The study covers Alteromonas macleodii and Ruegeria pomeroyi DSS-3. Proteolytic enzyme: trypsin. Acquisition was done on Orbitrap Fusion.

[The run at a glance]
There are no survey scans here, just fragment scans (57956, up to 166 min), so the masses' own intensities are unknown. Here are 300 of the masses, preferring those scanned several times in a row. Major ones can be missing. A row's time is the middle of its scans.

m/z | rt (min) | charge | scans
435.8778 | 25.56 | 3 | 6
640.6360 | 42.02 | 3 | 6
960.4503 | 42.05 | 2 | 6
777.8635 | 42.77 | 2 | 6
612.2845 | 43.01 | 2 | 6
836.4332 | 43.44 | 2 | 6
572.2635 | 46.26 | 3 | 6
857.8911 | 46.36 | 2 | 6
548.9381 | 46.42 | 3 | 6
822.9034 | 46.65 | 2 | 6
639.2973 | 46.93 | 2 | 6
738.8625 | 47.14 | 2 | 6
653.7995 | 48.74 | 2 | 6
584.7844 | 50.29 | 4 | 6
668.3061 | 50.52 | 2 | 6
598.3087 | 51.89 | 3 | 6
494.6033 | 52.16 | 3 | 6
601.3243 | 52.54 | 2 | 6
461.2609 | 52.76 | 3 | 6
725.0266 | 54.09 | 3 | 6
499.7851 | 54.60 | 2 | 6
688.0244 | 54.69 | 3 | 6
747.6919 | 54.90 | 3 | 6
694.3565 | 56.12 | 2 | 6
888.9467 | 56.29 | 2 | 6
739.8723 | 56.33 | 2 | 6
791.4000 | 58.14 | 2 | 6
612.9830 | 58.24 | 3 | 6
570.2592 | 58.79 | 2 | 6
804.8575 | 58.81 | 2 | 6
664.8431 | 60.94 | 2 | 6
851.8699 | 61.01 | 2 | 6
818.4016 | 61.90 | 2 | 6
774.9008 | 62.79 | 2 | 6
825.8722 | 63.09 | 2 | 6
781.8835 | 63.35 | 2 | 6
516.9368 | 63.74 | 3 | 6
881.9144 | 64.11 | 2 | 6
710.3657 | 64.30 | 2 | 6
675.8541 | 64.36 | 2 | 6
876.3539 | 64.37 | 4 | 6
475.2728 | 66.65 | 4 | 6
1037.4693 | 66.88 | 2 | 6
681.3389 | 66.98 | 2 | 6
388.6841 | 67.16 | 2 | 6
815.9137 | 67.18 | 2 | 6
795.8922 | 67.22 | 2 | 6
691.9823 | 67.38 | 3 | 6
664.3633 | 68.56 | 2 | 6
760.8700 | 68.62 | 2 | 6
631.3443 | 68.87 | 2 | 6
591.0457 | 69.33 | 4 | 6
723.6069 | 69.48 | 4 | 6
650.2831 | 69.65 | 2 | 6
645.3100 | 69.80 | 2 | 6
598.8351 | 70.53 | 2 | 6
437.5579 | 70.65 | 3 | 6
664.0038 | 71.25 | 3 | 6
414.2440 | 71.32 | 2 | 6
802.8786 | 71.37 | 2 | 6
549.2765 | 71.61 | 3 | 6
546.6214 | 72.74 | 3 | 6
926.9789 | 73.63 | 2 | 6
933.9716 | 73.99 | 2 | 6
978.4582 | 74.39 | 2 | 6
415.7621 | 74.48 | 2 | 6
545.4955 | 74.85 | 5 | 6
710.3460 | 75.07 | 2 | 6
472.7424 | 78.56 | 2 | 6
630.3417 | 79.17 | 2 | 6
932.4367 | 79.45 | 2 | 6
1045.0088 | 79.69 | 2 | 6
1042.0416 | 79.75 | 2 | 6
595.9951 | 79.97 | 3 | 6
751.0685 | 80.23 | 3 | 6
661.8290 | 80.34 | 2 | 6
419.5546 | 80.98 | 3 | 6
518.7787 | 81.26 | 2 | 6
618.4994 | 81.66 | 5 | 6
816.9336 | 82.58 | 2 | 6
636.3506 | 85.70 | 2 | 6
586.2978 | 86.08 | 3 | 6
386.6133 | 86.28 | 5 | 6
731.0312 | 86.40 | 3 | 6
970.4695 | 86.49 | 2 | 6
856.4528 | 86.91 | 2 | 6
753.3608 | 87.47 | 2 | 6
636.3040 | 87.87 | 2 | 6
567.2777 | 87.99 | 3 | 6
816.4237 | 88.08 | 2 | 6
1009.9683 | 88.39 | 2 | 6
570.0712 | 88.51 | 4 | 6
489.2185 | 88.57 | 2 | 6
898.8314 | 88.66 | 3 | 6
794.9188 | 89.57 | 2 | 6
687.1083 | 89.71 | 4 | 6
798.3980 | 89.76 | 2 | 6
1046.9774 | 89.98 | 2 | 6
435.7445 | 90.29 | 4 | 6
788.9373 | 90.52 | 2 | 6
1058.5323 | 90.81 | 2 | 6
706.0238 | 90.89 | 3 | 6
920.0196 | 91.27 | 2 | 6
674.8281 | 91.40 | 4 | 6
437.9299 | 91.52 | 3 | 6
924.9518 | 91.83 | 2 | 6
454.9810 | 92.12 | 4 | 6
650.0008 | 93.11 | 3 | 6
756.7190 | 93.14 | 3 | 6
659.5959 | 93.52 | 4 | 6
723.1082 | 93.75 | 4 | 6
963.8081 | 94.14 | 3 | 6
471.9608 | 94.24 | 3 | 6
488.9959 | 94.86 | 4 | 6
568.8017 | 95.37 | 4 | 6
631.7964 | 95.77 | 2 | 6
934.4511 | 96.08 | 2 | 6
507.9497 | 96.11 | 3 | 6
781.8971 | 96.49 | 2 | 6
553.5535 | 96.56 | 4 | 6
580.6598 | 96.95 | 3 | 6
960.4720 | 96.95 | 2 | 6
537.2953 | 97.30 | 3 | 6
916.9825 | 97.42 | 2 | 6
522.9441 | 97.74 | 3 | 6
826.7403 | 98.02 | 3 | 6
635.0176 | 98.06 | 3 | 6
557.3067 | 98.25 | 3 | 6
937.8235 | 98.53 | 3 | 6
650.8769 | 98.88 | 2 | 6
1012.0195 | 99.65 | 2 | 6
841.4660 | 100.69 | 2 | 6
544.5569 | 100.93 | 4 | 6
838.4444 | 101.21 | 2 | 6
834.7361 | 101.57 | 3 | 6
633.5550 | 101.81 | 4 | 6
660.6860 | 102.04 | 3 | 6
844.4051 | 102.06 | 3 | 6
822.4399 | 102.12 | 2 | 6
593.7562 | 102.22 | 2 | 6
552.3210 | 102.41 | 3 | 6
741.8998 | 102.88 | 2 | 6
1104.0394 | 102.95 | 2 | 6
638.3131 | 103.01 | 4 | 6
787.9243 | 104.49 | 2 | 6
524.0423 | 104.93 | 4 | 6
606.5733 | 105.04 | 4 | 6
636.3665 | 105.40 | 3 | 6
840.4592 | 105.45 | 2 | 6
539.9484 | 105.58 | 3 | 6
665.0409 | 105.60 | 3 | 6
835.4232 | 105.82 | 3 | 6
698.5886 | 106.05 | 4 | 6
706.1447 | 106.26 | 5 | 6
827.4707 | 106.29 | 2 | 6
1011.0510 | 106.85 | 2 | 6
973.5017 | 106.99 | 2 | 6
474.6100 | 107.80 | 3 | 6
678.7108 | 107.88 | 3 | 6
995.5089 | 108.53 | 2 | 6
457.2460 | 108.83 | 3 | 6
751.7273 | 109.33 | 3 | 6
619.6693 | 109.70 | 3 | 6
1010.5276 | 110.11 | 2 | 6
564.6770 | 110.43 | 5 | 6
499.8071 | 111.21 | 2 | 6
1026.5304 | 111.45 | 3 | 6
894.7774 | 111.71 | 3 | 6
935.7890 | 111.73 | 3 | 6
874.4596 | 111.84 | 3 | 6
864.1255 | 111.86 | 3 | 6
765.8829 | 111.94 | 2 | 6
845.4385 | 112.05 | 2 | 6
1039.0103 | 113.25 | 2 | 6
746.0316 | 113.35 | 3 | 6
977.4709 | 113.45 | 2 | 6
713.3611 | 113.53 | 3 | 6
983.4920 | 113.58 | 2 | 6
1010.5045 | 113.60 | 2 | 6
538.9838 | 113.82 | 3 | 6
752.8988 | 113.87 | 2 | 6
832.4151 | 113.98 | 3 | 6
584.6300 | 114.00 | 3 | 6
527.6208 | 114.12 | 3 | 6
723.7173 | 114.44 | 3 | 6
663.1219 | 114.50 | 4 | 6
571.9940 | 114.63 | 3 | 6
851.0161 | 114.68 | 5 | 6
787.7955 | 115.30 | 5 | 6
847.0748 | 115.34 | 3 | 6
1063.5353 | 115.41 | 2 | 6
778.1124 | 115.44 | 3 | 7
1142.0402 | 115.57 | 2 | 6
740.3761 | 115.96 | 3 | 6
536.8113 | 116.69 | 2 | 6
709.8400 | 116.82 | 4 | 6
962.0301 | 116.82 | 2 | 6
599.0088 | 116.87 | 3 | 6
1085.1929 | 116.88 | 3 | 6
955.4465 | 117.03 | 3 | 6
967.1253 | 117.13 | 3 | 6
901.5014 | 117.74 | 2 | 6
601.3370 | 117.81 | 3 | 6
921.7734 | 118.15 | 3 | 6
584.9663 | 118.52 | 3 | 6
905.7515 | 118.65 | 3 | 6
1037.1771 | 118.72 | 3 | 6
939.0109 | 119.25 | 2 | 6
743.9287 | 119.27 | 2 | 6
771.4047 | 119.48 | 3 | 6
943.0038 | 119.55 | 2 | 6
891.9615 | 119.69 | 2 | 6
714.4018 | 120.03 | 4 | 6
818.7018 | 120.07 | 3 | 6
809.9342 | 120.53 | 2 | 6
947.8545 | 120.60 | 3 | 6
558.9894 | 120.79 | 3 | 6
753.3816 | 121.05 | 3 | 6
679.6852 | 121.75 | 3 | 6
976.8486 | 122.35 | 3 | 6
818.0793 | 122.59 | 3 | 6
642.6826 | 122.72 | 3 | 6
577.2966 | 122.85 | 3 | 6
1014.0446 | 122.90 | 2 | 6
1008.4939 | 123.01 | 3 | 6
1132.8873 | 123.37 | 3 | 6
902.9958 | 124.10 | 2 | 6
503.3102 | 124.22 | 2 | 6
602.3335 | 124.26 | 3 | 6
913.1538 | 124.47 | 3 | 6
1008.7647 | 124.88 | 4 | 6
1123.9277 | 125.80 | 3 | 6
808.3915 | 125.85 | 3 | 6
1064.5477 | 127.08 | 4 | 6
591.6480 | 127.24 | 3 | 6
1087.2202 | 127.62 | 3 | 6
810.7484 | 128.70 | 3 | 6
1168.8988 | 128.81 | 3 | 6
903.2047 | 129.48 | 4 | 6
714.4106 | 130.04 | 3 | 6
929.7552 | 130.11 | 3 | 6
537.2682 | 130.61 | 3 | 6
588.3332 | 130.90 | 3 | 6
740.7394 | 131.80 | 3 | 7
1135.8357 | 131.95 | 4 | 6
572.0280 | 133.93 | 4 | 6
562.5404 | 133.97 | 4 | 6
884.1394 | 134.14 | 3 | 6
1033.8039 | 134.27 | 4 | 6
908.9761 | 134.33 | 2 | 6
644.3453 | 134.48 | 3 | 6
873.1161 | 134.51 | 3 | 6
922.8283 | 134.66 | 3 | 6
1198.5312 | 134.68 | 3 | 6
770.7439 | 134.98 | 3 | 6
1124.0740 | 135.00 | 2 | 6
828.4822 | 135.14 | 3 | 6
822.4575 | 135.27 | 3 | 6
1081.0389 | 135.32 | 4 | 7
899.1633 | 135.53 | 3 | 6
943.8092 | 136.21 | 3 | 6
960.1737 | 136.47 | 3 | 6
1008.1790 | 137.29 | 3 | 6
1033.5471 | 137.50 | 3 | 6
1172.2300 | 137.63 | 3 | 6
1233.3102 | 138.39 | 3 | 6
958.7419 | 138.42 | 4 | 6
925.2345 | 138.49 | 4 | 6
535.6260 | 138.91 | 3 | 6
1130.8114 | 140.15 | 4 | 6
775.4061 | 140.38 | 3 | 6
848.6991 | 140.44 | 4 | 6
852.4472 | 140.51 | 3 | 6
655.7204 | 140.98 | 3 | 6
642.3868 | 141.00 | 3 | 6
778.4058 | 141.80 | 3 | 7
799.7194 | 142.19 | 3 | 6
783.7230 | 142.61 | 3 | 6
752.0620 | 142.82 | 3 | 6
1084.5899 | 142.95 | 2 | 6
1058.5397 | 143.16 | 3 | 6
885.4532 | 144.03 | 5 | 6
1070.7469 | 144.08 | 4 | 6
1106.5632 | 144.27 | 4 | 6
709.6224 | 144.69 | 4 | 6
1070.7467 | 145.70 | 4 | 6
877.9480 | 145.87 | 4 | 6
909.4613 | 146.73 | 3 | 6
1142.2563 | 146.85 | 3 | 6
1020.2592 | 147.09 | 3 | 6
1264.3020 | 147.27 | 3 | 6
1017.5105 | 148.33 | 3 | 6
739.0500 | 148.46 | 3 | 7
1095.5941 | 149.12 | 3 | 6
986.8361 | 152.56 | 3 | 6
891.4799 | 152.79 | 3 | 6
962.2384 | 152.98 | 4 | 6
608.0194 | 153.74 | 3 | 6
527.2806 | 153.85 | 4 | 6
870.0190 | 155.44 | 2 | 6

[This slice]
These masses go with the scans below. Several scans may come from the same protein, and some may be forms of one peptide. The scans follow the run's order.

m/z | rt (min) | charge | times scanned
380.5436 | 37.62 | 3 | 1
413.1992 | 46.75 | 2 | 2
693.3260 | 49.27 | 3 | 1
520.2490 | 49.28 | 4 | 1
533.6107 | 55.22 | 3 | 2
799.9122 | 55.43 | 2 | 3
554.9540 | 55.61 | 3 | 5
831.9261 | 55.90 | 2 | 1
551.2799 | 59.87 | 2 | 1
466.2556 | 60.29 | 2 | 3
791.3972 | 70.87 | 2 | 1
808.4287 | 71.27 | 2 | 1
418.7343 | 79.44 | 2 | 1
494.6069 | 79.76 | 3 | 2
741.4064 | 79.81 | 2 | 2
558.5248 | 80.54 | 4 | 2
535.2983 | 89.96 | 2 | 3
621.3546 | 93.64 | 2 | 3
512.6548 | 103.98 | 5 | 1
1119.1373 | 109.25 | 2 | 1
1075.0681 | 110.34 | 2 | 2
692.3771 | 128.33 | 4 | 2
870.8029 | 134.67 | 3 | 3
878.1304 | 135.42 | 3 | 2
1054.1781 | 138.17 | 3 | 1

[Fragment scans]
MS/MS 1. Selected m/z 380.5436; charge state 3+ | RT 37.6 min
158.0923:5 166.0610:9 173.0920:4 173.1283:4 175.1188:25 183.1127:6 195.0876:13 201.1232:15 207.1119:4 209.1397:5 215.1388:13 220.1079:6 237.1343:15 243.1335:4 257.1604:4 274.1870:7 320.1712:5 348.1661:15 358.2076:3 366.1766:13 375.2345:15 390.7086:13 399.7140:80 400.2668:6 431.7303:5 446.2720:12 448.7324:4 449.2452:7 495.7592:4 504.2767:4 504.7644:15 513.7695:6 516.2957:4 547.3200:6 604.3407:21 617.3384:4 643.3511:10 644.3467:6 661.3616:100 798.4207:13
Annotation: 175.1188 [y1] | 274.1870 [y2] | 375.2345 [y3] | 446.2720 [y4] | 547.3200 [y5] | 604.3407 [y6] | 661.3616 [y7] | 798.4207 [y8] | 399.7140 [y8++] | 449.2452 [y9++] | 513.7695 [y10++] | 243.1335 [b2] | 158.0923 [y1-NH3] | 257.1604 [y2-NH3] | 358.2076 [y3-NH3] | 643.3511 [y7-H2O] | 390.7086 [y8-H2O++] | 504.7644 [y10-H2O++] | 215.1388 [a2] | 173.0920 [int(TA)] | 173.1283 [int(TV-CO)] | 183.1127 [int(TV-H2O)] | 195.0876 [int(HG)] | 201.1232 [int(TV)] | 209.1397 [int(VH-CO)] | 237.1343 [int(VH)] | 348.1661 [int(EVH-H2O)] | 366.1766 [int(EVH)]
Peptide call: IEVHGGTATVR, 99%
Protein: UDP-N-acetylglucosamine 1-carboxyvinyltransferase (murA, Q5LL90)

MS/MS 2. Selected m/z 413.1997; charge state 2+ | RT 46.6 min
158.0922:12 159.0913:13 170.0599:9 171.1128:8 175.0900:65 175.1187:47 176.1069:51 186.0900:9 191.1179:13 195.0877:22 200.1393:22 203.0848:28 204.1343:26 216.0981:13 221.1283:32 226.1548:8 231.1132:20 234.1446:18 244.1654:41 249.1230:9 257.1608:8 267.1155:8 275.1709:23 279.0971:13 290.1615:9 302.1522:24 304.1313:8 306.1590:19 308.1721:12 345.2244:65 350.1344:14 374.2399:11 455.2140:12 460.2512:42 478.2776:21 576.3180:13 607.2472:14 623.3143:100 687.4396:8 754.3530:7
Annotation: 175.1187 [y1] | 345.2244 [y3] | 460.2512 [y4] | 623.3143 [y5] | 754.3530 [y6] | 203.0848 [b2] | 158.0922 [y1-NH3] | 257.1608 [y2-NH3] | 175.0900 [a2] | 171.1128 [int(AV)] | 279.0971 [int(YD)] | 350.1344 [int(YDA)]
Peptide call: AMYDAVR, 99%
Protein: Dihydrodipicolinate synthase family protein (SPO1701, Q5LSR5)

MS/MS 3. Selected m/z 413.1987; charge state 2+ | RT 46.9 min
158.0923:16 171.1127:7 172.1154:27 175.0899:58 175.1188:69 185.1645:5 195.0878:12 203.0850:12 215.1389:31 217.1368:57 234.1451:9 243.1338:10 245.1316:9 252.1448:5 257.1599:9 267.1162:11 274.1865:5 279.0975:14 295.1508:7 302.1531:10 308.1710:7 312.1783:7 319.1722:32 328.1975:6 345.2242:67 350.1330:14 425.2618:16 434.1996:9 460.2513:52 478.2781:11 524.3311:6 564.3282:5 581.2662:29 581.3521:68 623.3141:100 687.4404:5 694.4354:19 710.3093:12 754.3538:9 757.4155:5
Same precursor as scan 2 and at about the same time. Recurring here: that scan's b2, y1, y3, y4, y5 and y6.
Annotation: 175.1188 [y1] | 274.1865 [y2] | 345.2242 [y3] | 460.2513 [y4] | 623.3141 [y5] | 754.3538 [y6] | 203.0850 [b2] | 158.0923 [y1-NH3] | 257.1599 [y2-NH3] | 328.1975 [y3-NH3] | 175.0899 [a2] | 171.1127 [int(AV)] | 279.0975 [int(YD)] | 350.1330 [int(YDA)]
Peptide call: AMYDAVR, 99%
Protein: Dihydrodipicolinate synthase family protein (SPO1701, Q5LSR5)
Probably co-isolated: MLGVIHR, charge 2, m/z 413.24; its peaks: 245.1316 [b2] | 302.1531 [b3] | 312.1783 [y2] | 425.2618 [y3] | 524.3311 [y4] | 581.3521 [y5] | 694.4354 [y6]

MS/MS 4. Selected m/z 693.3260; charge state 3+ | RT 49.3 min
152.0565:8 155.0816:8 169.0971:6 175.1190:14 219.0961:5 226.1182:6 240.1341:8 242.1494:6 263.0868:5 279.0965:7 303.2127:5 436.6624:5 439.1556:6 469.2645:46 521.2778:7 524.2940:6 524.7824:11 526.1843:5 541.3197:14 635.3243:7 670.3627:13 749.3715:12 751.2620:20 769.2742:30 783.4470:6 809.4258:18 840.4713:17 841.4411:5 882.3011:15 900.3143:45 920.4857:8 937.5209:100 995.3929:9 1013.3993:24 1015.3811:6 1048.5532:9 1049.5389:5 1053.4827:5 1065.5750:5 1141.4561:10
Annotation: 303.2127 [y2] | 541.3197 [y4] | 670.3627 [y5] | 783.4470 [y6] | 840.4713 [y7] | 937.5209 [y8] | 469.2645 [y8++] | 1065.5750 [y9] | 439.1556 [b4] | 526.1843 [b5] | 769.2742 [b8] | 900.3143 [b9] | 1013.3993 [b10] | 1141.4561 [b11] | 524.2940 [y4-NH3] | 920.4857 [y8-NH3] | 1048.5532 [y9-NH3] | 524.7824 [y9-NH3++] | 751.2620 [b8-H2O] | 882.3011 [b9-H2O] | 995.3929 [b10-H2O] | 155.0816 [int(PG)] | 226.1182 [int(QP)] | 242.1494 [int(LQ)]
Peptide call: EGDHSGADMLQPGLETHRK, 99%
Protein: Dihydrodipicolinate synthase family protein (SPO1701, Q5LSR5)

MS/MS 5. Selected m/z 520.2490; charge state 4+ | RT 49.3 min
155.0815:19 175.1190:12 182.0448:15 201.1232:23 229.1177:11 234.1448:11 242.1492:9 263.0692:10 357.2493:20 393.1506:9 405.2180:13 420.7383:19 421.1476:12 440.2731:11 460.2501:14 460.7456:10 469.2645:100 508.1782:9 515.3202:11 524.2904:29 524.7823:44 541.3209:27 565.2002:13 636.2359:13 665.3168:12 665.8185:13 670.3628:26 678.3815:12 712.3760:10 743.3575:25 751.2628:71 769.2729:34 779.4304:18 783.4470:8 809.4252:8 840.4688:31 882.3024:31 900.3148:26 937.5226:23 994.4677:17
The same neutral mass as scan 4, in a different charge state and at about the same time. The peaks in common include that scan's b8, b9, y4, y5, y6, y7, y8 and y8++.
Annotation: 440.2731 [y3] | 541.3209 [y4] | 670.3628 [y5] | 783.4470 [y6] | 840.4688 [y7] | 420.7383 [y7++] | 937.5226 [y8] | 469.2645 [y8++] | 769.2729 [b8] | 900.3148 [b9] | 524.2904 [y4-NH3] | 524.7823 [y9-NH3++] | 421.1476 [b4-H2O] | 508.1782 [b5-H2O] | 565.2002 [b6-H2O] | 636.2359 [b7-H2O] | 751.2628 [b8-H2O] | 882.3024 [b9-H2O] | 155.0815 [int(PG)] | 242.1492 [int(LQ)]
Peptide call: EGDHSGADMLQPGLETHRK, 90%
Protein: Dihydrodipicolinate synthase family protein (SPO1701, Q5LSR5)

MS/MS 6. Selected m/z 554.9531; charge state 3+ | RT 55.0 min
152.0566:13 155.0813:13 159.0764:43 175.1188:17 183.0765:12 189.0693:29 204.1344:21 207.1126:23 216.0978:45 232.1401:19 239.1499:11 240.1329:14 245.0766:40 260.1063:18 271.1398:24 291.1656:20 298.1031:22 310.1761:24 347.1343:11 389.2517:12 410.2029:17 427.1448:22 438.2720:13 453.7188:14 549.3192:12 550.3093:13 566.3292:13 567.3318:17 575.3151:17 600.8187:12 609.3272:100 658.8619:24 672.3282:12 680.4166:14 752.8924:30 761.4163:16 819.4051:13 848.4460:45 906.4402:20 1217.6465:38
Annotation: 204.1344 [y2] | 291.1656 [y3] | 1217.6465 [y11] | 609.3272 [y11++] | 658.8619 [y12++] | 752.8924 [y14++] | 159.0764 [b2] | 216.0978 [b3] | 347.1343 [b4] | 600.8187 [y11-NH3++] | 260.1063 [int(AGM)]
Peptide call: SAGMVPTIRQETTSGK, 90%
Protein: Lipoprotein, putative (SPO2738, Q5LPW1)

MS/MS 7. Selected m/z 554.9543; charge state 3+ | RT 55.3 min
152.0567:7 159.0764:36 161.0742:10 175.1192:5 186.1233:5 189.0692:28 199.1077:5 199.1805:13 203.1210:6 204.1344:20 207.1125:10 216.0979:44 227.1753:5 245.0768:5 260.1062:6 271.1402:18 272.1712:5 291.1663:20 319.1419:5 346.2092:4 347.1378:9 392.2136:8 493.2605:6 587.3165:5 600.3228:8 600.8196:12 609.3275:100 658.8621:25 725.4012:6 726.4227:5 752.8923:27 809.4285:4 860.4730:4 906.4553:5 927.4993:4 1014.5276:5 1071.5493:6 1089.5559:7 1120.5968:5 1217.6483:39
Same precursor as scan 6 and at about the same time. The peaks in common include that scan's b3, b4, y2, y3, y11, y11++, y12++ and y14++.
Annotation: 204.1344 [y2] | 291.1663 [y3] | 392.2136 [y4] | 493.2605 [y5] | 906.4553 [y8] | 1120.5968 [y10] | 1217.6483 [y11] | 609.3275 [y11++] | 658.8621 [y12++] | 752.8923 [y14++] | 159.0764 [b2] | 216.0979 [b3] | 347.1378 [b4] | 186.1233 [y2-H2O] | 600.3228 [y11-H2O++] | 600.8196 [y11-NH3++] | 319.1419 [a4] | 161.0742 [int(GM-CO)] | 189.0692 [int(GM)] | 199.1077 [int(PT)] | 260.1062 [int(AGM)]
Peptide call: SAGMVPTIRQETTSGK, 99%
Protein: Lipoprotein, putative (SPO2738, Q5LPW1)

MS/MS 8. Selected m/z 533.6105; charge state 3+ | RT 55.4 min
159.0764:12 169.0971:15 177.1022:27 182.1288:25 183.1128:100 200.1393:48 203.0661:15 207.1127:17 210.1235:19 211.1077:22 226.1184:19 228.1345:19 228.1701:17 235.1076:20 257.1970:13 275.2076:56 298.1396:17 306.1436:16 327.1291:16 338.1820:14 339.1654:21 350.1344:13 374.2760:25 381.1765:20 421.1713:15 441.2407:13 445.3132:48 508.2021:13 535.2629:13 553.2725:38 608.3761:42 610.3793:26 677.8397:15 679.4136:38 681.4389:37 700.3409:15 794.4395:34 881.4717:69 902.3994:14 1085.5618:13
Annotation: 275.2076 [y2] | 374.2760 [y3] | 445.3132 [y4] | 608.3761 [y5] | 679.4136 [y6] | 794.4395 [y7] | 881.4717 [y8] | 441.2407 [y8++] | 1085.5618 [y10] | 228.1345 [b2] | 257.1970 [y2-H2O] | 677.8397 [y13-NH3++] | 210.1235 [b2-H2O] | 211.1077 [b2-NH3] | 338.1820 [b3-H2O] | 339.1654 [b3-NH3] | 553.2725 [b6-H2O] | 700.3409 [b7-H2O] | 902.3994 [b9-H2O] | 200.1393 [a2] | 159.0764 [int(GT)] | 203.0661 [int(SD)] | 207.1127 [int(FS-CO)] | 228.1701 [int(VK)] | 235.1076 [int(FS)] | 306.1436 [int(TGF)] | 350.1344 [int(FSD)] | 421.1713 [int(FSDA)]
Peptide call: QVQGTGFSDAYAVKK, 99%
Protein: Lipoprotein, putative (SPO2738, Q5LPW1)

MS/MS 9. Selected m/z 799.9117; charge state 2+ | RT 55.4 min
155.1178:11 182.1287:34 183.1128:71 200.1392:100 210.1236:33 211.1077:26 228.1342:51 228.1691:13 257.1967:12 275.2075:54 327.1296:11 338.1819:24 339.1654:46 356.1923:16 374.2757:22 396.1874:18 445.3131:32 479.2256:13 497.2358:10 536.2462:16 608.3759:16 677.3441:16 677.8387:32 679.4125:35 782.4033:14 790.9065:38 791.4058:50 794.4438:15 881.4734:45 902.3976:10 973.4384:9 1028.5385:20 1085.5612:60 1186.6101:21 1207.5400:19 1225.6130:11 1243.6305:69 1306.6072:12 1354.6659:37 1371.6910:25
The same neutral mass as scan 8, at another charge and at about the same time. Shared peaks include that scan's y2, y3, y4, y5, y6, y7, y8 and y10.
Annotation: 275.2075 [y2] | 374.2757 [y3] | 445.3131 [y4] | 608.3759 [y5] | 679.4125 [y6] | 794.4438 [y7] | 881.4734 [y8] | 1028.5385 [y9] | 1085.5612 [y10] | 1186.6101 [y11] | 1243.6305 [y12] | 1371.6910 [y13] | 228.1342 [b2] | 356.1923 [b3] | 257.1967 [y2-H2O] | 1225.6130 [y12-H2O] | 1354.6659 [y13-NH3] | 677.3441 [y13-H2O++] | 677.8387 [y13-NH3++] | 210.1236 [b2-H2O] | 211.1077 [b2-NH3] | 338.1819 [b3-H2O] | 339.1654 [b3-NH3] | 396.1874 [b4-NH3] | 497.2358 [b5-NH3] | 902.3976 [b9-H2O] | 973.4384 [b10-H2O] | 1207.5400 [b12-H2O] | 1306.6072 [b13-H2O] | 200.1392 [a2] | 790.9065 [p-H2O++] | 791.4058 [p-NH3++] | 228.1691 [int(VK)]
Peptide call: QVQGTGFSDAYAVKK, 99%
Protein: Lipoprotein, putative (SPO2738, Q5LPW1)

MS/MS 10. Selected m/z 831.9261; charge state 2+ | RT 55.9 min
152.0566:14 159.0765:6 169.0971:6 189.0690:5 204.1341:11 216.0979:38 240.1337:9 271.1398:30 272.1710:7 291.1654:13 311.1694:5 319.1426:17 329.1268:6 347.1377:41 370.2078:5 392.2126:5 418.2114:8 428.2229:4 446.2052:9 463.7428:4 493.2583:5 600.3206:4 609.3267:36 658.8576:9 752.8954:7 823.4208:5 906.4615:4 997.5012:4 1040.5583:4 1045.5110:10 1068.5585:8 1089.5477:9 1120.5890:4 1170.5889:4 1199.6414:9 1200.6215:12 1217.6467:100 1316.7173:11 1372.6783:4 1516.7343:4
The same neutral mass as scan 6, in a different charge state. Recurring here: scan 6's b3, b4, y2, y3, y11, y11++, y12++ and y14++.
Annotation: 204.1341 [y2] | 291.1654 [y3] | 392.2126 [y4] | 493.2583 [y5] | 906.4615 [y8] | 1120.5890 [y10] | 1217.6467 [y11] | 609.3267 [y11++] | 1316.7173 [y12] | 658.8576 [y12++] | 752.8954 [y14++] | 159.0765 [b2] | 216.0979 [b3] | 347.1377 [b4] | 446.2052 [b5] | 1170.5889 [b11] | 1372.6783 [b13] | 1516.7343 [b15] | 1199.6414 [y11-H2O] | 1200.6215 [y11-NH3] | 600.3206 [y11-H2O++] | 329.1268 [b4-H2O] | 319.1426 [a4] | 418.2114 [a5] | 823.4208 [p-NH3++] | 189.0690 [int(GM)]
Peptide call: SAGMVPTIRQETTSGK, 99%
Protein: Lipoprotein, putative (SPO2738, Q5LPW1)

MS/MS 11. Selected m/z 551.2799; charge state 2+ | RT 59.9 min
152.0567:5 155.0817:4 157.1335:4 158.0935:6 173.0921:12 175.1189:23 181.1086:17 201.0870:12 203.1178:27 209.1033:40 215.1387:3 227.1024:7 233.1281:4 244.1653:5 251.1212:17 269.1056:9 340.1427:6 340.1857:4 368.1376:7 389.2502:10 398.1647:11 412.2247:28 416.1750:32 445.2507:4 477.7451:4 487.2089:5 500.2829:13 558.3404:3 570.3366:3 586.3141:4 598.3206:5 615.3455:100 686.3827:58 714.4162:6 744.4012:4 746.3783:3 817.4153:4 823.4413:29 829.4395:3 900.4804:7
Annotation: 175.1189 [y1] | 389.2502 [y3] | 615.3455 [y5] | 686.3827 [y6] | 823.4413 [y7] | 412.2247 [y7++] | 477.7451 [y8++] | 416.1750 [b3] | 487.2089 [b4] | 158.0935 [y1-NH3] | 500.2829 [y4-H2O] | 598.3206 [y5-NH3] | 398.1647 [b3-H2O] | 251.1212 [a2] | 181.1086 [int(HA-CO)] | 209.1033 [int(HA)] | 215.1387 [int(LT)] | 227.1024 [int(PE)] | 269.1056 [int(MH)] | 340.1427 [int(MHA)] | 340.1857 [int(PEL)]
Peptide call: FMHAPELTR, 99%
Protein: UDP-N-acetylglucosamine 1-carboxyvinyltransferase (murA, Q5LL90)

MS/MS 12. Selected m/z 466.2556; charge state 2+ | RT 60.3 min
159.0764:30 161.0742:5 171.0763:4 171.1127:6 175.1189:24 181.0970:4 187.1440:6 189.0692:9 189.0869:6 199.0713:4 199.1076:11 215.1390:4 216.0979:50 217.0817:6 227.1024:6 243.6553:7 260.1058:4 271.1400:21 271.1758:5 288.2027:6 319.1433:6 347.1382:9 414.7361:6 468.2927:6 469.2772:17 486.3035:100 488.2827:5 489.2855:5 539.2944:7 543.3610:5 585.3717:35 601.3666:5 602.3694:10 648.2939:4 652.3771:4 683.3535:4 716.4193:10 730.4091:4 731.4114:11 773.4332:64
Relative to scan 6, this peptide measures about 731.34 Da lighter. Shared peaks include scan 6's b2, b3 and b4. Shifted by that mass, divided by the ion's charge: scan 6's y11 to 486.3035 (y4 here), y11++ to 243.6553 (y4++ here).
Annotation: 175.1189 [y1] | 288.2027 [y2] | 486.3035 [y4] | 243.6553 [y4++] | 585.3717 [y5] | 716.4193 [y6] | 773.4332 [y7] | 159.0764 [b2] | 216.0979 [b3] | 347.1382 [b4] | 271.1758 [y2-NH3] | 468.2927 [y4-H2O] | 469.2772 [y4-NH3] | 319.1433 [a4] | 161.0742 [int(GM-CO)] | 171.1127 [int(PT-CO)] | 181.0970 [int(PT-H2O)] | 187.1440 [int(TI-CO)] | 189.0692 [int(GM)] | 199.1076 [int(PT)] | 215.1390 [int(TI)] | 260.1058 [int(AGM)]
Peptide call: SAGMVPTIR, 99%
Protein: Lipoprotein, putative (SPO2738, Q5LPW1)

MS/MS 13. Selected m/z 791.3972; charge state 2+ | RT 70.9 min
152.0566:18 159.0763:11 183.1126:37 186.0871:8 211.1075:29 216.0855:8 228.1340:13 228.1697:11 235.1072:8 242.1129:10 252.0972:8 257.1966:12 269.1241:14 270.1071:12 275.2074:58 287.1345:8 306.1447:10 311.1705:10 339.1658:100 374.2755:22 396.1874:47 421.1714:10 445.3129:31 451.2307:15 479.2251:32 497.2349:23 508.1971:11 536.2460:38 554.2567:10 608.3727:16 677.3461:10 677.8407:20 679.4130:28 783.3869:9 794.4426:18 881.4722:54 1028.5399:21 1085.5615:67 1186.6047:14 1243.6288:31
Compared with scan 9, the neutral mass is about 17.03 Da lighter. The peaks in common include scan 9's y5, y6, y7, y8, y9, y10, y11 and y12. Shifted by that mass: scan 9's b2 to 211.1075, b3 to 339.1658.
Annotation: 275.2074 [y2] | 374.2755 [y3] | 445.3129 [y4] | 608.3727 [y5] | 679.4130 [y6] | 794.4426 [y7] | 881.4722 [y8] | 1028.5399 [y9] | 1085.5615 [y10] | 1186.6047 [y11] | 1243.6288 [y12] | 211.1075 [b2] | 339.1658 [b3] | 396.1874 [b4] | 497.2349 [b5] | 554.2567 [b6] | 257.1966 [y2-H2O] | 677.3461 [y13-H2O++] | 677.8407 [y13-NH3++] | 479.2251 [b5-H2O] | 536.2460 [b6-H2O] | 183.1126 [a2] | 311.1705 [a3] | 159.0763 [int(GT)] | 186.0871 [int(QG)] | 228.1340 [int(VQ)] | 228.1697 [int(VK)] | 235.1072 [int(FS)] | 269.1241 [int(QGT-H2O)] | 287.1345 [int(QGT)] | 306.1447 [int(TGF)] | 421.1714 [int(FSDA)]
Peptide call: [Gln->pyro-Glu]-QVQGTGFSDAYAVKK, 99%
Protein: Lipoprotein, putative (SPO2738, Q5LPW1)

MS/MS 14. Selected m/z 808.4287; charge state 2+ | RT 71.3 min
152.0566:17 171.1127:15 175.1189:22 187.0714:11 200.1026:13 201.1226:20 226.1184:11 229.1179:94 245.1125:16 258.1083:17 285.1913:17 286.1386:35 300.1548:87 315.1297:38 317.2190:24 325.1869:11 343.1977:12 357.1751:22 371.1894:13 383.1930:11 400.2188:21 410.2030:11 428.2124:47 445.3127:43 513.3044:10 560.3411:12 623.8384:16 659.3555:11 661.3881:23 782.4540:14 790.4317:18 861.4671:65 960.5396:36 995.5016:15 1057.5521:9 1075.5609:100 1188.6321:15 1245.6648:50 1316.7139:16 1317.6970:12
Annotation: 317.2190 [y3] | 445.3127 [y4] | 560.3411 [y5] | 661.3881 [y6] | 790.4317 [y7] | 861.4671 [y8] | 960.5396 [y9] | 1075.5609 [y10] | 1188.6321 [y11] | 1245.6648 [y12] | 1316.7139 [y13] | 229.1179 [b2] | 300.1548 [b3] | 371.1894 [b4] | 428.2124 [b5] | 1057.5521 [y10-H2O] | 410.2030 [b5-H2O] | 201.1226 [a2] | 343.1977 [a4] | 400.2188 [a5] | 171.1127 [int(GI)] | 187.0714 [int(DA)] | 200.1026 [int(AAG)] | 258.1083 [int(DAA)] | 286.1386 [int(GID)] | 315.1297 [int(DAAG)] | 357.1751 [int(AGID)]
Peptide call: LDAAGIDVAETDKGLK, 99%
Protein: UDP-N-acetylglucosamine 1-carboxyvinyltransferase (murA, Q5LL90)

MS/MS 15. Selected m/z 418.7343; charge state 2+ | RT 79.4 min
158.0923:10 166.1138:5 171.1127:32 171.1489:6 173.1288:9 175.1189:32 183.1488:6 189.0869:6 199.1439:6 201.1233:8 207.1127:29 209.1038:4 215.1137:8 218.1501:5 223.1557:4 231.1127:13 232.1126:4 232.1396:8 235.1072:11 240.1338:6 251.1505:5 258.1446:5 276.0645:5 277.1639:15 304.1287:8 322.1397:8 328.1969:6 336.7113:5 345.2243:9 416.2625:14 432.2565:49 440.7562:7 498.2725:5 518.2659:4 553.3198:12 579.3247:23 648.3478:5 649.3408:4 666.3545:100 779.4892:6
Annotation: 175.1189 [y1] | 232.1396 [y2] | 345.2243 [y3] | 432.2565 [y4] | 579.3247 [y5] | 666.3545 [y6] | 171.1127 [b2] | 258.1446 [b3] | 158.0923 [y1-NH3] | 215.1137 [y2-NH3] | 328.1969 [y3-NH3] | 648.3478 [y6-H2O] | 240.1338 [b3-H2O] | 173.1288 [int(IS-CO)] | 201.1233 [int(IS)] | 207.1127 [int(SF-CO)] | 235.1072 [int(SF)] | 304.1287 [int(SFS-H2O)] | 322.1397 [int(SFS)]
Peptide call: GISFSLGR, 99%
Protein: Peptide/opine/nickel uptake family ABC transporter, ATP-binding protein (SPO1546, Q5LT68)

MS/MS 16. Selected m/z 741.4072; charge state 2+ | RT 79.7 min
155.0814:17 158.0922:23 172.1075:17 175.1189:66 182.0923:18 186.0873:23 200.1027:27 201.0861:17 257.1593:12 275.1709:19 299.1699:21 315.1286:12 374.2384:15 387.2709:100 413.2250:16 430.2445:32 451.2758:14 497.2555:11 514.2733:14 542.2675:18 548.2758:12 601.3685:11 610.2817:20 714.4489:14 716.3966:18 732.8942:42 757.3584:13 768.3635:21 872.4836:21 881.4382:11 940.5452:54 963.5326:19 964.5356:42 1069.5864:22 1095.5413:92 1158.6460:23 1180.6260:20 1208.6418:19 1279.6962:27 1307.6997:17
Annotation: 175.1189 [y1] | 387.2709 [y3] | 601.3685 [y5] | 714.4489 [y6] | 940.5452 [y8] | 1069.5864 [y9] | 186.0873 [b2] | 413.2250 [b4] | 542.2675 [b5] | 768.3635 [b7] | 881.4382 [b8] | 1095.5413 [b10] | 548.2758 [b10++] | 1307.6997 [b12] | 257.1593 [y2-NH3] | 1279.6962 [y11-NH3] | 158.0922 [a2] | 514.2733 [a5] | 732.8942 [p-NH3++]
Peptide call: NAAREPEIVDLVR, 99%
Protein: UDP-N-acetylglucosamine 1-carboxyvinyltransferase (murA, Q5LL90)

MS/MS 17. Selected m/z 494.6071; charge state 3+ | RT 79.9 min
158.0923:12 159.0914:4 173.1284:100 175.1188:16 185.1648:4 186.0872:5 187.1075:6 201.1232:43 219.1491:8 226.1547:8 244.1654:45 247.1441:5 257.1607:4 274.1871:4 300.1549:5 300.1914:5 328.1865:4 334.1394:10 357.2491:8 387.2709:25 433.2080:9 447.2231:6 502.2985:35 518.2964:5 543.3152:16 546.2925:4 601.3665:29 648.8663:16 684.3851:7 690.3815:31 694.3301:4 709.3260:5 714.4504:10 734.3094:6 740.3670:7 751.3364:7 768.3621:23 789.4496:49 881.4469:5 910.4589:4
Same neutral mass as scan 16, in a different charge state and at about the same time. Shared peaks include that scan's b2, b7, b8, y1, y3, y5 and y6.
Annotation: 175.1188 [y1] | 274.1871 [y2] | 387.2709 [y3] | 502.2985 [y4] | 601.3665 [y5] | 714.4504 [y6] | 648.8663 [y11++] | 684.3851 [y12++] | 186.0872 [b2] | 768.3621 [b7] | 881.4469 [b8] | 257.1607 [y2-NH3] | 751.3364 [b7-NH3] | 158.0923 [a2] | 740.3670 [a7] | 328.1865 [int(IVD)]
Peptide call: NAAREPEIVDLVR, 99%
Protein: UDP-N-acetylglucosamine 1-carboxyvinyltransferase (murA, Q5LL90)

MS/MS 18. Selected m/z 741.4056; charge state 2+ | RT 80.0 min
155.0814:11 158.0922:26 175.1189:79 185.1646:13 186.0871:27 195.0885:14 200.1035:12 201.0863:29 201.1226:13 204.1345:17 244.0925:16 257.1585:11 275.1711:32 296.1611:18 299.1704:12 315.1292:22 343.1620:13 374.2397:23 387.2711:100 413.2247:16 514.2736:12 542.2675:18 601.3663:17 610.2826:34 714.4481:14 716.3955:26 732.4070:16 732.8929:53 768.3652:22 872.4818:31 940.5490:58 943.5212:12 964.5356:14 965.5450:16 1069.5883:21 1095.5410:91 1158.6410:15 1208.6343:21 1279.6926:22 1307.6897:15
The same neutral mass as scan 17, at another charge and at about the same time. Recurring here: that scan's b2, b7, y1, y3, y5 and y6.
Annotation: 175.1189 [y1] | 387.2711 [y3] | 601.3663 [y5] | 714.4481 [y6] | 940.5490 [y8] | 1069.5883 [y9] | 186.0871 [b2] | 413.2247 [b4] | 542.2675 [b5] | 768.3652 [b7] | 1095.5410 [b10] | 1208.6343 [b11] | 1307.6897 [b12] | 257.1585 [y2-NH3] | 1279.6926 [y11-NH3] | 158.0922 [a2] | 514.2736 [a5] | 732.4070 [p-H2O++] | 732.8929 [p-NH3++]
Peptide call: NAAREPEIVDLVR, 99%
Protein: UDP-N-acetylglucosamine 1-carboxyvinyltransferase (murA, Q5LL90)

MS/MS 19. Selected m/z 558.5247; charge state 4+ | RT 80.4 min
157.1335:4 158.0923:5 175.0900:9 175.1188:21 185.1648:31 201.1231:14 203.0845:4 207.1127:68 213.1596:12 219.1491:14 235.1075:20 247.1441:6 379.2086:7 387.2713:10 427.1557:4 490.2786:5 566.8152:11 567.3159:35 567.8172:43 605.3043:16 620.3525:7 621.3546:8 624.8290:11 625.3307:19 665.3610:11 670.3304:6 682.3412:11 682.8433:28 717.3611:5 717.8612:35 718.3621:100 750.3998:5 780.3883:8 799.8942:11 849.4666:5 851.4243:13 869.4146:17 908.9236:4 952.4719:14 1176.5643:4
Annotation: 175.1188 [y1] | 387.2713 [y3] | 665.3610 [y5] | 780.3883 [y6] | 851.4243 [y7] | 952.4719 [y8] | 1176.5643 [y10] | 908.9236 [y16++] | 213.1596 [b2] | 158.0923 [y1-NH3] | 185.1648 [a2] | 427.1557 [int(SSHD)]
Peptide call: VLAMSSHDLTSHTADYDIVR, 90%
Protein: UDP-N-acetylglucosamine 1-carboxyvinyltransferase (murA, Q5LL90)

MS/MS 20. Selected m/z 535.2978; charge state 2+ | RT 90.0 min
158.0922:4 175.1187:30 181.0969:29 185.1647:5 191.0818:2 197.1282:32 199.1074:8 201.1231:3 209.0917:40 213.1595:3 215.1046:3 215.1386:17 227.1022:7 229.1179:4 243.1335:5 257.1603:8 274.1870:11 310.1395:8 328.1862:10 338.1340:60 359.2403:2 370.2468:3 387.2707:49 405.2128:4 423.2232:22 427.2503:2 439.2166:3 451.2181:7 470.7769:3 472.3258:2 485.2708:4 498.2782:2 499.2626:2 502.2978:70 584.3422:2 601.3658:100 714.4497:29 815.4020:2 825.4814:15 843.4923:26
Compared with scan 18, this peptide measures about 412.22 Da lighter. The peaks in common include scan 18's y1, y3, y5 and y6.
Annotation: 175.1187 [y1] | 274.1870 [y2] | 387.2707 [y3] | 502.2978 [y4] | 601.3658 [y5] | 714.4497 [y6] | 843.4923 [y7] | 470.7769 [y8++] | 227.1022 [b2] | 158.0922 [y1-NH3] | 257.1603 [y2-NH3] | 370.2468 [y3-NH3] | 485.2708 [y4-NH3] | 584.3422 [y5-NH3] | 825.4814 [y7-H2O] | 209.0917 [b2-H2O] | 338.1340 [b3-H2O] | 451.2181 [b4-H2O] | 199.1074 [a2] | 185.1647 [int(IV-CO)] | 201.1231 [int(DL-CO)] | 213.1595 [int(IV)] | 215.1386 [int(EI-CO)] | 229.1179 [int(DL)] | 243.1335 [int(EI)] | 328.1862 [int(IVD)]
Peptide call: EPEIVDLVR, 99%
Protein: UDP-N-acetylglucosamine 1-carboxyvinyltransferase (murA, Q5LL90)

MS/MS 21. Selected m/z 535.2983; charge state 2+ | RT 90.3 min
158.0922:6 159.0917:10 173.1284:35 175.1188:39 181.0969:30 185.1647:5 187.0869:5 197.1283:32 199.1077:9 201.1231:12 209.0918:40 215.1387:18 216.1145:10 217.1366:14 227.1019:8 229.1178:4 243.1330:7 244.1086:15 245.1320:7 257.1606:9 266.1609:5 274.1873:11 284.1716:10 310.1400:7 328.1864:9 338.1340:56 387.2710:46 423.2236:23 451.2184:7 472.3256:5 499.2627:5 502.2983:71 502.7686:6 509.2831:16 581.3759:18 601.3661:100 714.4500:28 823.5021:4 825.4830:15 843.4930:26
Same precursor as scan 20 and at about the same time. Recurring here: that scan's b2, y1, y2, y3, y4, y5, y6 and y7.
Annotation: 175.1188 [y1] | 274.1873 [y2] | 387.2710 [y3] | 502.2983 [y4] | 601.3661 [y5] | 714.4500 [y6] | 843.4930 [y7] | 227.1019 [b2] | 158.0922 [y1-NH3] | 257.1606 [y2-NH3] | 825.4830 [y7-H2O] | 209.0918 [b2-H2O] | 338.1340 [b3-H2O] | 451.2184 [b4-H2O] | 199.1077 [a2] | 201.1231 [int(DL-CO)] | 215.1387 [int(EI-CO)] | 229.1178 [int(DL)] | 243.1330 [int(EI)] | 328.1864 [int(IVD)]
Peptide call: EPEIVDLVR, 99%
Protein: UDP-N-acetylglucosamine 1-carboxyvinyltransferase (murA, Q5LL90)

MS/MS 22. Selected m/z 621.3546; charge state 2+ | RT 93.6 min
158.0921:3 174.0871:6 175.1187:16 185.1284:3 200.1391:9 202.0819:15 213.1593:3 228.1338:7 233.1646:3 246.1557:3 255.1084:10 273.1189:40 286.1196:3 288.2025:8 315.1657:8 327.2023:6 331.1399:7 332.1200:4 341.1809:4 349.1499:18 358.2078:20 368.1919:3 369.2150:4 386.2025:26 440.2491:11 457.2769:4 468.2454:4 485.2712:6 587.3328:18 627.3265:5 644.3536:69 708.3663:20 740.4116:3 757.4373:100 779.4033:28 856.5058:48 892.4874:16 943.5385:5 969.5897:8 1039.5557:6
Annotation: 175.1187 [y1] | 246.1557 [y2] | 587.3328 [y5] | 644.3536 [y6] | 757.4373 [y7] | 856.5058 [y8] | 969.5897 [y9] | 273.1189 [b3] | 386.2025 [b4] | 485.2712 [b5] | 158.0921 [y1-NH3] | 627.3265 [y6-NH3] | 740.4116 [y7-NH3] | 255.1084 [b3-H2O] | 368.1919 [b4-H2O] | 468.2454 [b5-NH3] | 358.2078 [a4] | 457.2769 [a5] | 185.1284 [int(LA)] | 200.1391 [int(NL-CO)] | 213.1593 [int(LV)] | 228.1338 [int(NL)] | 286.1196 [int(GPM)] | 315.1657 [int(SNL)] | 327.2023 [int(NLV)]
Peptide call: ASNLVLGPMLAR, 99%
Protein: UDP-N-acetylglucosamine 1-carboxyvinyltransferase (murA, Q5LL90)
Probably co-isolated: NSFLAGAYELR, charge 2, m/z 620.82; its peaks: 202.0819 [b2] | 288.2025 [y2] | 349.1499 [b3] | 708.3663 [y6] | 779.4033 [y7] | 892.4874 [y8] | 1039.5557 [y9]

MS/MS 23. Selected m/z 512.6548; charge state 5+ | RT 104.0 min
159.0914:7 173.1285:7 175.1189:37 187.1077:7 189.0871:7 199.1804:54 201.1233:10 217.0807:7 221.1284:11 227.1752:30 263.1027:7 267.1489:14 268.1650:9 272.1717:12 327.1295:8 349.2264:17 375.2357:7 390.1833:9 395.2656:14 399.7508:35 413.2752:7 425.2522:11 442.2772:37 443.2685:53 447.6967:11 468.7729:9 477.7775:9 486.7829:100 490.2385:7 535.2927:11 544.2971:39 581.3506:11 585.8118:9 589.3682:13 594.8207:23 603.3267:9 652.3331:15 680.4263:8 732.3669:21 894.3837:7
Annotation: none
Peptide call: unknown

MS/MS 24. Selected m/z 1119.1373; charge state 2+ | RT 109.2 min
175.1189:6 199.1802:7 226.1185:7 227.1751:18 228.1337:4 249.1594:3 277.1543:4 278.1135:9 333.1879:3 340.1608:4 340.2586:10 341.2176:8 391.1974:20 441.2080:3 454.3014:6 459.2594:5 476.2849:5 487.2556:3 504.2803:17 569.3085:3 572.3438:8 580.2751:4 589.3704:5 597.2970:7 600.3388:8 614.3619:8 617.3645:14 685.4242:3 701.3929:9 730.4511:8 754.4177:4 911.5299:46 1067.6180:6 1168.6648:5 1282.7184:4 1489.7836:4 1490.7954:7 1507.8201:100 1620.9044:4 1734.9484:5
Annotation: 175.1189 [y1] | 333.1879 [y3] | 614.3619 [y6] | 701.3929 [y7] | 911.5299 [y9] | 1067.6180 [y11] | 1168.6648 [y12] | 1282.7184 [y13] | 1507.8201 [y15] | 754.4177 [y15++] | 1620.9044 [y16] | 1734.9484 [y17] | 227.1751 [b2] | 340.2586 [b3] | 617.3645 [b5] | 730.4511 [b6] | 1490.7954 [y15-NH3] | 600.3388 [b5-NH3] | 199.1802 [a2] | 589.3704 [a5] | 226.1185 [int(PQ)] | 228.1337 [int(NI)] | 249.1594 [int(LY-CO)] | 277.1543 [int(LY)] | 278.1135 [int(YN)] | 340.1608 [int(PQN)] | 391.1974 [int(LYN)] | 441.2080 [int(PQNT)] | 504.2803 [int(ILYN)] | 597.2970 [int(PQNTGV)]
Peptide call: IILYNIPQNTGVPISPALSAR, 99%
Protein: Dihydrodipicolinate synthase family protein (SPO1701, Q5LSR5)

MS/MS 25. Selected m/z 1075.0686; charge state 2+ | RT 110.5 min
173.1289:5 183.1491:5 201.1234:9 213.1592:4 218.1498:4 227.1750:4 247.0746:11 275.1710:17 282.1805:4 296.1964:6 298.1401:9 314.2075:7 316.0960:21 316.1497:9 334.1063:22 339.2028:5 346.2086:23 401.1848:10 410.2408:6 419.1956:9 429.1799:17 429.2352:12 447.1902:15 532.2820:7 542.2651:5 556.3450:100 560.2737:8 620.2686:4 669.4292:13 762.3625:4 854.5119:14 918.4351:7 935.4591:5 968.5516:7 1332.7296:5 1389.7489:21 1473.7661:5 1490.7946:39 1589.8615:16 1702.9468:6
Annotation: 218.1498 [y2] | 275.1710 [y3] | 346.2086 [y4] | 556.3450 [y6] | 669.4292 [y7] | 854.5119 [y9] | 968.5516 [y10] | 1332.7296 [y14] | 1389.7489 [y15] | 1490.7946 [y16] | 1589.8615 [y17] | 1702.9468 [y18] | 247.0746 [b2] | 334.1063 [b3] | 447.1902 [b4] | 560.2737 [b5] | 201.1234 [y2-NH3] | 1473.7661 [y16-NH3] | 316.0960 [b3-H2O] | 429.1799 [b4-H2O] | 542.2651 [b5-H2O] | 419.1956 [a4] | 532.2820 [a5] | 213.1592 [int(LV)] | 227.1750 [int(IL)] | 282.1805 [int(PIA)] | 296.1964 [int(SIL-H2O)] | 298.1401 [int(DSI-H2O)] | 314.2075 [int(SIL)] | 316.1497 [int(DSI)] | 339.2028 [int(QIP)] | 410.2408 [int(PIAGA)] | 429.2352 [int(DSIL)]
Peptide call: MDSILVTGN[Ammonia-loss]GPLNGQIPIAGAK, 70%
Protein: UDP-N-acetylglucosamine 1-carboxyvinyltransferase (murA, Q5LL90), if the peptide is right

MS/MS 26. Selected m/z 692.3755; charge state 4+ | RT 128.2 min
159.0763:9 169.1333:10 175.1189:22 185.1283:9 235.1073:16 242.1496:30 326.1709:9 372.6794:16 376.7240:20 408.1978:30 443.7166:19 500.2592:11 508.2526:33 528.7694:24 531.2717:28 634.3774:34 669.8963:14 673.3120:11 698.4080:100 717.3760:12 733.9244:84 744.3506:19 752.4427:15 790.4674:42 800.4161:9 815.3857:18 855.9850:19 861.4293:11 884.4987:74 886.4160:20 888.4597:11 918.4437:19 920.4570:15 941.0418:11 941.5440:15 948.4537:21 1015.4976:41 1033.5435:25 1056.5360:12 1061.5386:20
Annotation: 175.1189 [y1] | 634.3774 [y11++] | 669.8963 [y12++] | 698.4080 [y13++] | 733.9244 [y14++] | 790.4674 [y15++] | 855.9850 [y16++] | 884.4987 [y17++] | 941.0418 [y18++] | 242.1496 [b2] | 673.3120 [b7] | 744.3506 [b8] | 815.3857 [b9] | 886.4160 [b10] | 1056.5360 [b12] | 159.0763 [int(AS)] | 185.1283 [int(AL)] | 326.1709 [int(PVE)] | 941.5440 [y18++ 13C]
Peptide call: IQASSDAAAALGMLAGAPVELNVTALRR, 90%
Protein: Lipoprotein, putative (SPO2738, Q5LPW1)

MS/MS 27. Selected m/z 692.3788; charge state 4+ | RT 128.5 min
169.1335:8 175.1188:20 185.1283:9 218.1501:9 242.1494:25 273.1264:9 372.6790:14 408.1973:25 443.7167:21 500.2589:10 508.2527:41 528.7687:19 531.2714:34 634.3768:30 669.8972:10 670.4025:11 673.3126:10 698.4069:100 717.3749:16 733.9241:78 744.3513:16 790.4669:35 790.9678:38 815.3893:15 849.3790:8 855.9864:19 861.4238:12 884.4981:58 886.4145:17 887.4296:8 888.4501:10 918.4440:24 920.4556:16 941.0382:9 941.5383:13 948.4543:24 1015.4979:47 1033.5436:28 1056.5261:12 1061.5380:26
The same precursor as scan 26 and at about the same time. Shared peaks include scan 26's y11++, y12++, y13++, y14++, y15++, y16++, y17++ and y18++.
Annotation: 175.1188 [y1] | 634.3768 [y11++] | 669.8972 [y12++] | 698.4069 [y13++] | 733.9241 [y14++] | 790.4669 [y15++] | 855.9864 [y16++] | 884.4981 [y17++] | 941.0382 [y18++] | 242.1494 [b2] | 673.3126 [b7] | 744.3513 [b8] | 815.3893 [b9] | 1056.5261 [b12] | 185.1283 [int(AL)] | 670.4025 [y12++ 13C] | 790.9678 [y15++ 13C] | 941.5383 [y18++ 13C]
Peptide call: IQASSDAAAALGMLAGAPVELNVTALRR, 90%
Protein: Lipoprotein, putative (SPO2738, Q5LPW1)

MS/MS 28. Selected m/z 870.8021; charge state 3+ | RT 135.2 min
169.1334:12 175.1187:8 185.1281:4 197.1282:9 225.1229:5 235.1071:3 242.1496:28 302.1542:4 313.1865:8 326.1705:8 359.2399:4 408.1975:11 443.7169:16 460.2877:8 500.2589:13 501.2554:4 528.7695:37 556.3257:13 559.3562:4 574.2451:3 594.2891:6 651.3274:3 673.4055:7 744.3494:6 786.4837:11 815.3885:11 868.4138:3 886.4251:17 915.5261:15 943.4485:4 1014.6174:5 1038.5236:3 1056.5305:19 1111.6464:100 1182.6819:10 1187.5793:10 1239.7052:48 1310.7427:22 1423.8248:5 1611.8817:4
Against scan 26, the neutral mass is about 156.09 Da lighter. Recurring here: scan 26's b2, b8, b9, b10, b12 and y1. Shifted by that mass, divided by the ion's charge: scan 26's y11++ to 556.3257 (y10++ here).
Annotation: 175.1187 [y1] | 359.2399 [y3] | 460.2877 [y4] | 559.3562 [y5] | 786.4837 [y7] | 915.5261 [y8] | 1111.6464 [y10] | 556.3257 [y10++] | 1182.6819 [y11] | 1239.7052 [y12] | 1310.7427 [y13] | 1423.8248 [y14] | 1611.8817 [y16] | 242.1496 [b2] | 313.1865 [b3] | 744.3494 [b8] | 815.3885 [b9] | 886.4251 [b10] | 1056.5305 [b12] | 1187.5793 [b13] | 225.1229 [b2-NH3] | 868.4138 [b10-H2O] | 1038.5236 [b12-H2O] | 169.1334 [int(PV-CO)] | 185.1281 [int(AL)] | 197.1282 [int(PV)] | 302.1542 [int(LGM)] | 326.1705 [int(PVE)]
Peptide call: IQASSDAAAALGMLAGAPVELNVTALR, 99%
Protein: Lipoprotein, putative (SPO2738, Q5LPW1)

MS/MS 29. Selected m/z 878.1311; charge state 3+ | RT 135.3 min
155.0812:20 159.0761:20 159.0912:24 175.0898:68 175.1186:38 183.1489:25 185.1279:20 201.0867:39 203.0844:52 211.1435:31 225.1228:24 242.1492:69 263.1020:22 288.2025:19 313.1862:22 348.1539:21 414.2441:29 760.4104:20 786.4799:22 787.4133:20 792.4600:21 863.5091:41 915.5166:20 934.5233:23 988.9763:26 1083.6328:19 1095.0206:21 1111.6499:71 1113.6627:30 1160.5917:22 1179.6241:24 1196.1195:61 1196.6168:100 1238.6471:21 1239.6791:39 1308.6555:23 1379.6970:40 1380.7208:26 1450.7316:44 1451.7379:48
Annotation: 175.1186 [y1] | 288.2025 [y2] | 786.4799 [y7] | 915.5166 [y8] | 1111.6499 [y10] | 1160.5917 [y24++] | 1196.1195 [y25++] | 242.1492 [b2] | 313.1862 [b3] | 225.1228 [b2-NH3] | 1196.6168 [y25++ 13C]
Peptide call: IQASSDAAAALGMLAGAPVELNVTALR with a sodium ion in place of a proton (+21.982 Da) (unlocalised), 40%
Protein: Lipoprotein, putative (SPO2738, Q5LPW1), if the peptide is right

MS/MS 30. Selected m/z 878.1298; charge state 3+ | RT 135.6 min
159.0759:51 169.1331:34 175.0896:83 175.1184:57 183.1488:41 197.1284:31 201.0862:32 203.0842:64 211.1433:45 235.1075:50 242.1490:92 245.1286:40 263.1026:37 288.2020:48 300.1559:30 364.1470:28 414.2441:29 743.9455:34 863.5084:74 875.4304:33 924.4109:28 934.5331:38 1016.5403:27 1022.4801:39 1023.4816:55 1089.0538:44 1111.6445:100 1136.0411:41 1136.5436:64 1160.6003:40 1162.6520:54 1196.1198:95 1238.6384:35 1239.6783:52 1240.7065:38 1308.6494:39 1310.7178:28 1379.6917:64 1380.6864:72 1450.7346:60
Annotation: 175.1184 [y1] | 288.2020 [y2] | 1111.6445 [y10] | 1160.6003 [y24++] | 1196.1198 [y25++] | 242.1490 [b2]
Peptide call: IQASSDAAAALGMLAGAPVELNVTALR and a sodium ion in place of a proton (+21.982 Da), position not fixed by the fragments, 35%
Protein: Lipoprotein, putative (SPO2738, Q5LPW1), if the peptide is right

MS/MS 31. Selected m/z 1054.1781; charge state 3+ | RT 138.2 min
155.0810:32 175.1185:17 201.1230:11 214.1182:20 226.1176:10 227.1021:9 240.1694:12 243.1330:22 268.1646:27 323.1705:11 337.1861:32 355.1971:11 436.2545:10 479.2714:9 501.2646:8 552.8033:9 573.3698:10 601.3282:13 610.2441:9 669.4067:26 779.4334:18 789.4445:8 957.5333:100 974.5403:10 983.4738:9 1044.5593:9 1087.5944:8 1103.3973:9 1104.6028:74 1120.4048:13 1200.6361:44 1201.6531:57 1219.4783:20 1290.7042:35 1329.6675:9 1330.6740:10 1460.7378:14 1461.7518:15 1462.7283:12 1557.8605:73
Annotation: 175.1185 [y1] | 573.3698 [y5] | 789.4445 [y7] | 957.5333 [y9] | 479.2714 [y9++] | 1104.6028 [y10] | 552.8033 [y10++] | 1290.7042 [y12] | 1557.8605 [y15] | 779.4334 [y15++] | 1120.4048 [b11] | 1219.4783 [b12] | 1103.3973 [b11-NH3] | 155.0810 [int(PG)] | 201.1230 [int(LS)] | 226.1176 [int(APG)] | 243.1330 [int(IE)] | 268.1646 [int(PGL)] | 355.1971 [int(PGLS)]
Peptide call: DSSGDWDNTAAVIEAAPGLSVFPASETLLAR, 90%
Protein: Dihydrodipicolinate synthase family protein (SPO1701, Q5LSR5)

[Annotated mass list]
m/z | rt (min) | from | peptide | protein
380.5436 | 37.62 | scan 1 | IEVHGGTATVR | murA
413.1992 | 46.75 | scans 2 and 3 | AMYDAVR | Dihydrodipicolinate synthase family protein (Q5LSR5)
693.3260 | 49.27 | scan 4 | EGDHSGADMLQPGLETHRK | Dihydrodipicolinate synthase family protein (Q5LSR5)
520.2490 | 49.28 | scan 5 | EGDHSGADMLQPGLETHRK | Dihydrodipicolinate synthase family protein (Q5LSR5)
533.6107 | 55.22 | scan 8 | QVQGTGFSDAYAVKK | Lipoprotein, putative (Q5LPW1)
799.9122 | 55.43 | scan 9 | QVQGTGFSDAYAVKK | Lipoprotein, putative (Q5LPW1)
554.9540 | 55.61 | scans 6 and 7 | SAGMVPTIRQETTSGK | Lipoprotein, putative (Q5LPW1)
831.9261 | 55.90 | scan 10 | SAGMVPTIRQETTSGK | Lipoprotein, putative (Q5LPW1)
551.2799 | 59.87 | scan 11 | FMHAPELTR | murA
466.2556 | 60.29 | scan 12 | SAGMVPTIR | Lipoprotein, putative (Q5LPW1)
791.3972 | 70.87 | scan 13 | [Gln->pyro-Glu]-QVQGTGFSDAYAVKK | Lipoprotein, putative (Q5LPW1)
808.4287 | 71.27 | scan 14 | LDAAGIDVAETDKGLK | murA
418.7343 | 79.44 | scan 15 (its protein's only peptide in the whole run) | GISFSLGR | Peptide/opine/nickel uptake family ABC transporter, ATP-binding protein (Q5LT68) (rests on one peptide)
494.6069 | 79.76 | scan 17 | NAAREPEIVDLVR | murA
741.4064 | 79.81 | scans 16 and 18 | NAAREPEIVDLVR | murA
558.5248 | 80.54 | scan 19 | VLAMSSHDLTSHTADYDIVR | murA
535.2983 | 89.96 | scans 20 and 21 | EPEIVDLVR | murA
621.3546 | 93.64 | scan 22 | ASNLVLGPMLAR | murA
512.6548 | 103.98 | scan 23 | unknown | -
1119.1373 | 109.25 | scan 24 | IILYNIPQNTGVPISPALSAR | Dihydrodipicolinate synthase family protein (Q5LSR5)
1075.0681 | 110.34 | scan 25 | MDSILVTGN[Ammonia-loss]GPLNGQIPIAGAK (uncertain) | murA, if the peptide is right
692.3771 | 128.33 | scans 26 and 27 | IQASSDAAAALGMLAGAPVELNVTALRR | Lipoprotein, putative (Q5LPW1)
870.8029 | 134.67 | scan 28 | IQASSDAAAALGMLAGAPVELNVTALR | Lipoprotein, putative (Q5LPW1)
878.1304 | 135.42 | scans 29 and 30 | IQASSDAAAALGMLAGAPVELNVTALR + a sodium ion in place of a proton (+21.982 Da) (site open) (only a guess) | Lipoprotein, putative (Q5LPW1), if the peptide is right
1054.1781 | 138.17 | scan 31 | DSSGDWDNTAAVIEAAPGLSVFPASETLLAR | Dihydrodipicolinate synthase family protein (Q5LSR5)

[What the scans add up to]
- Scans 1, 11, 14, 16, 17, 18, 19, 20, 21 and 22: 7 peptides of UDP-N-acetylglucosamine 1-carboxyvinyltransferase (murA, Q5LL90). These scans cover residues 72-91, 95-106, 187-199, 269-284, 335-343 and 348-358 of its 421 residues. Scan 25 may belong here too.
- Scans 2, 3, 4, 5, 24 and 31: 4 peptides of Dihydrodipicolinate synthase family protein (SPO1701, Q5LSR5). These scans cover residues 137-157, 171-201 and 224-249 of its 297 residues.
- Scans 6, 7, 8, 9, 10, 12, 13, 26, 27 and 28: 5 peptides of Lipoprotein, putative (SPO2738, Q5LPW1). These scans cover residues 122-149, 242-257 and 279-293 of its 293 residues. Scans 29 and 30 may belong here too.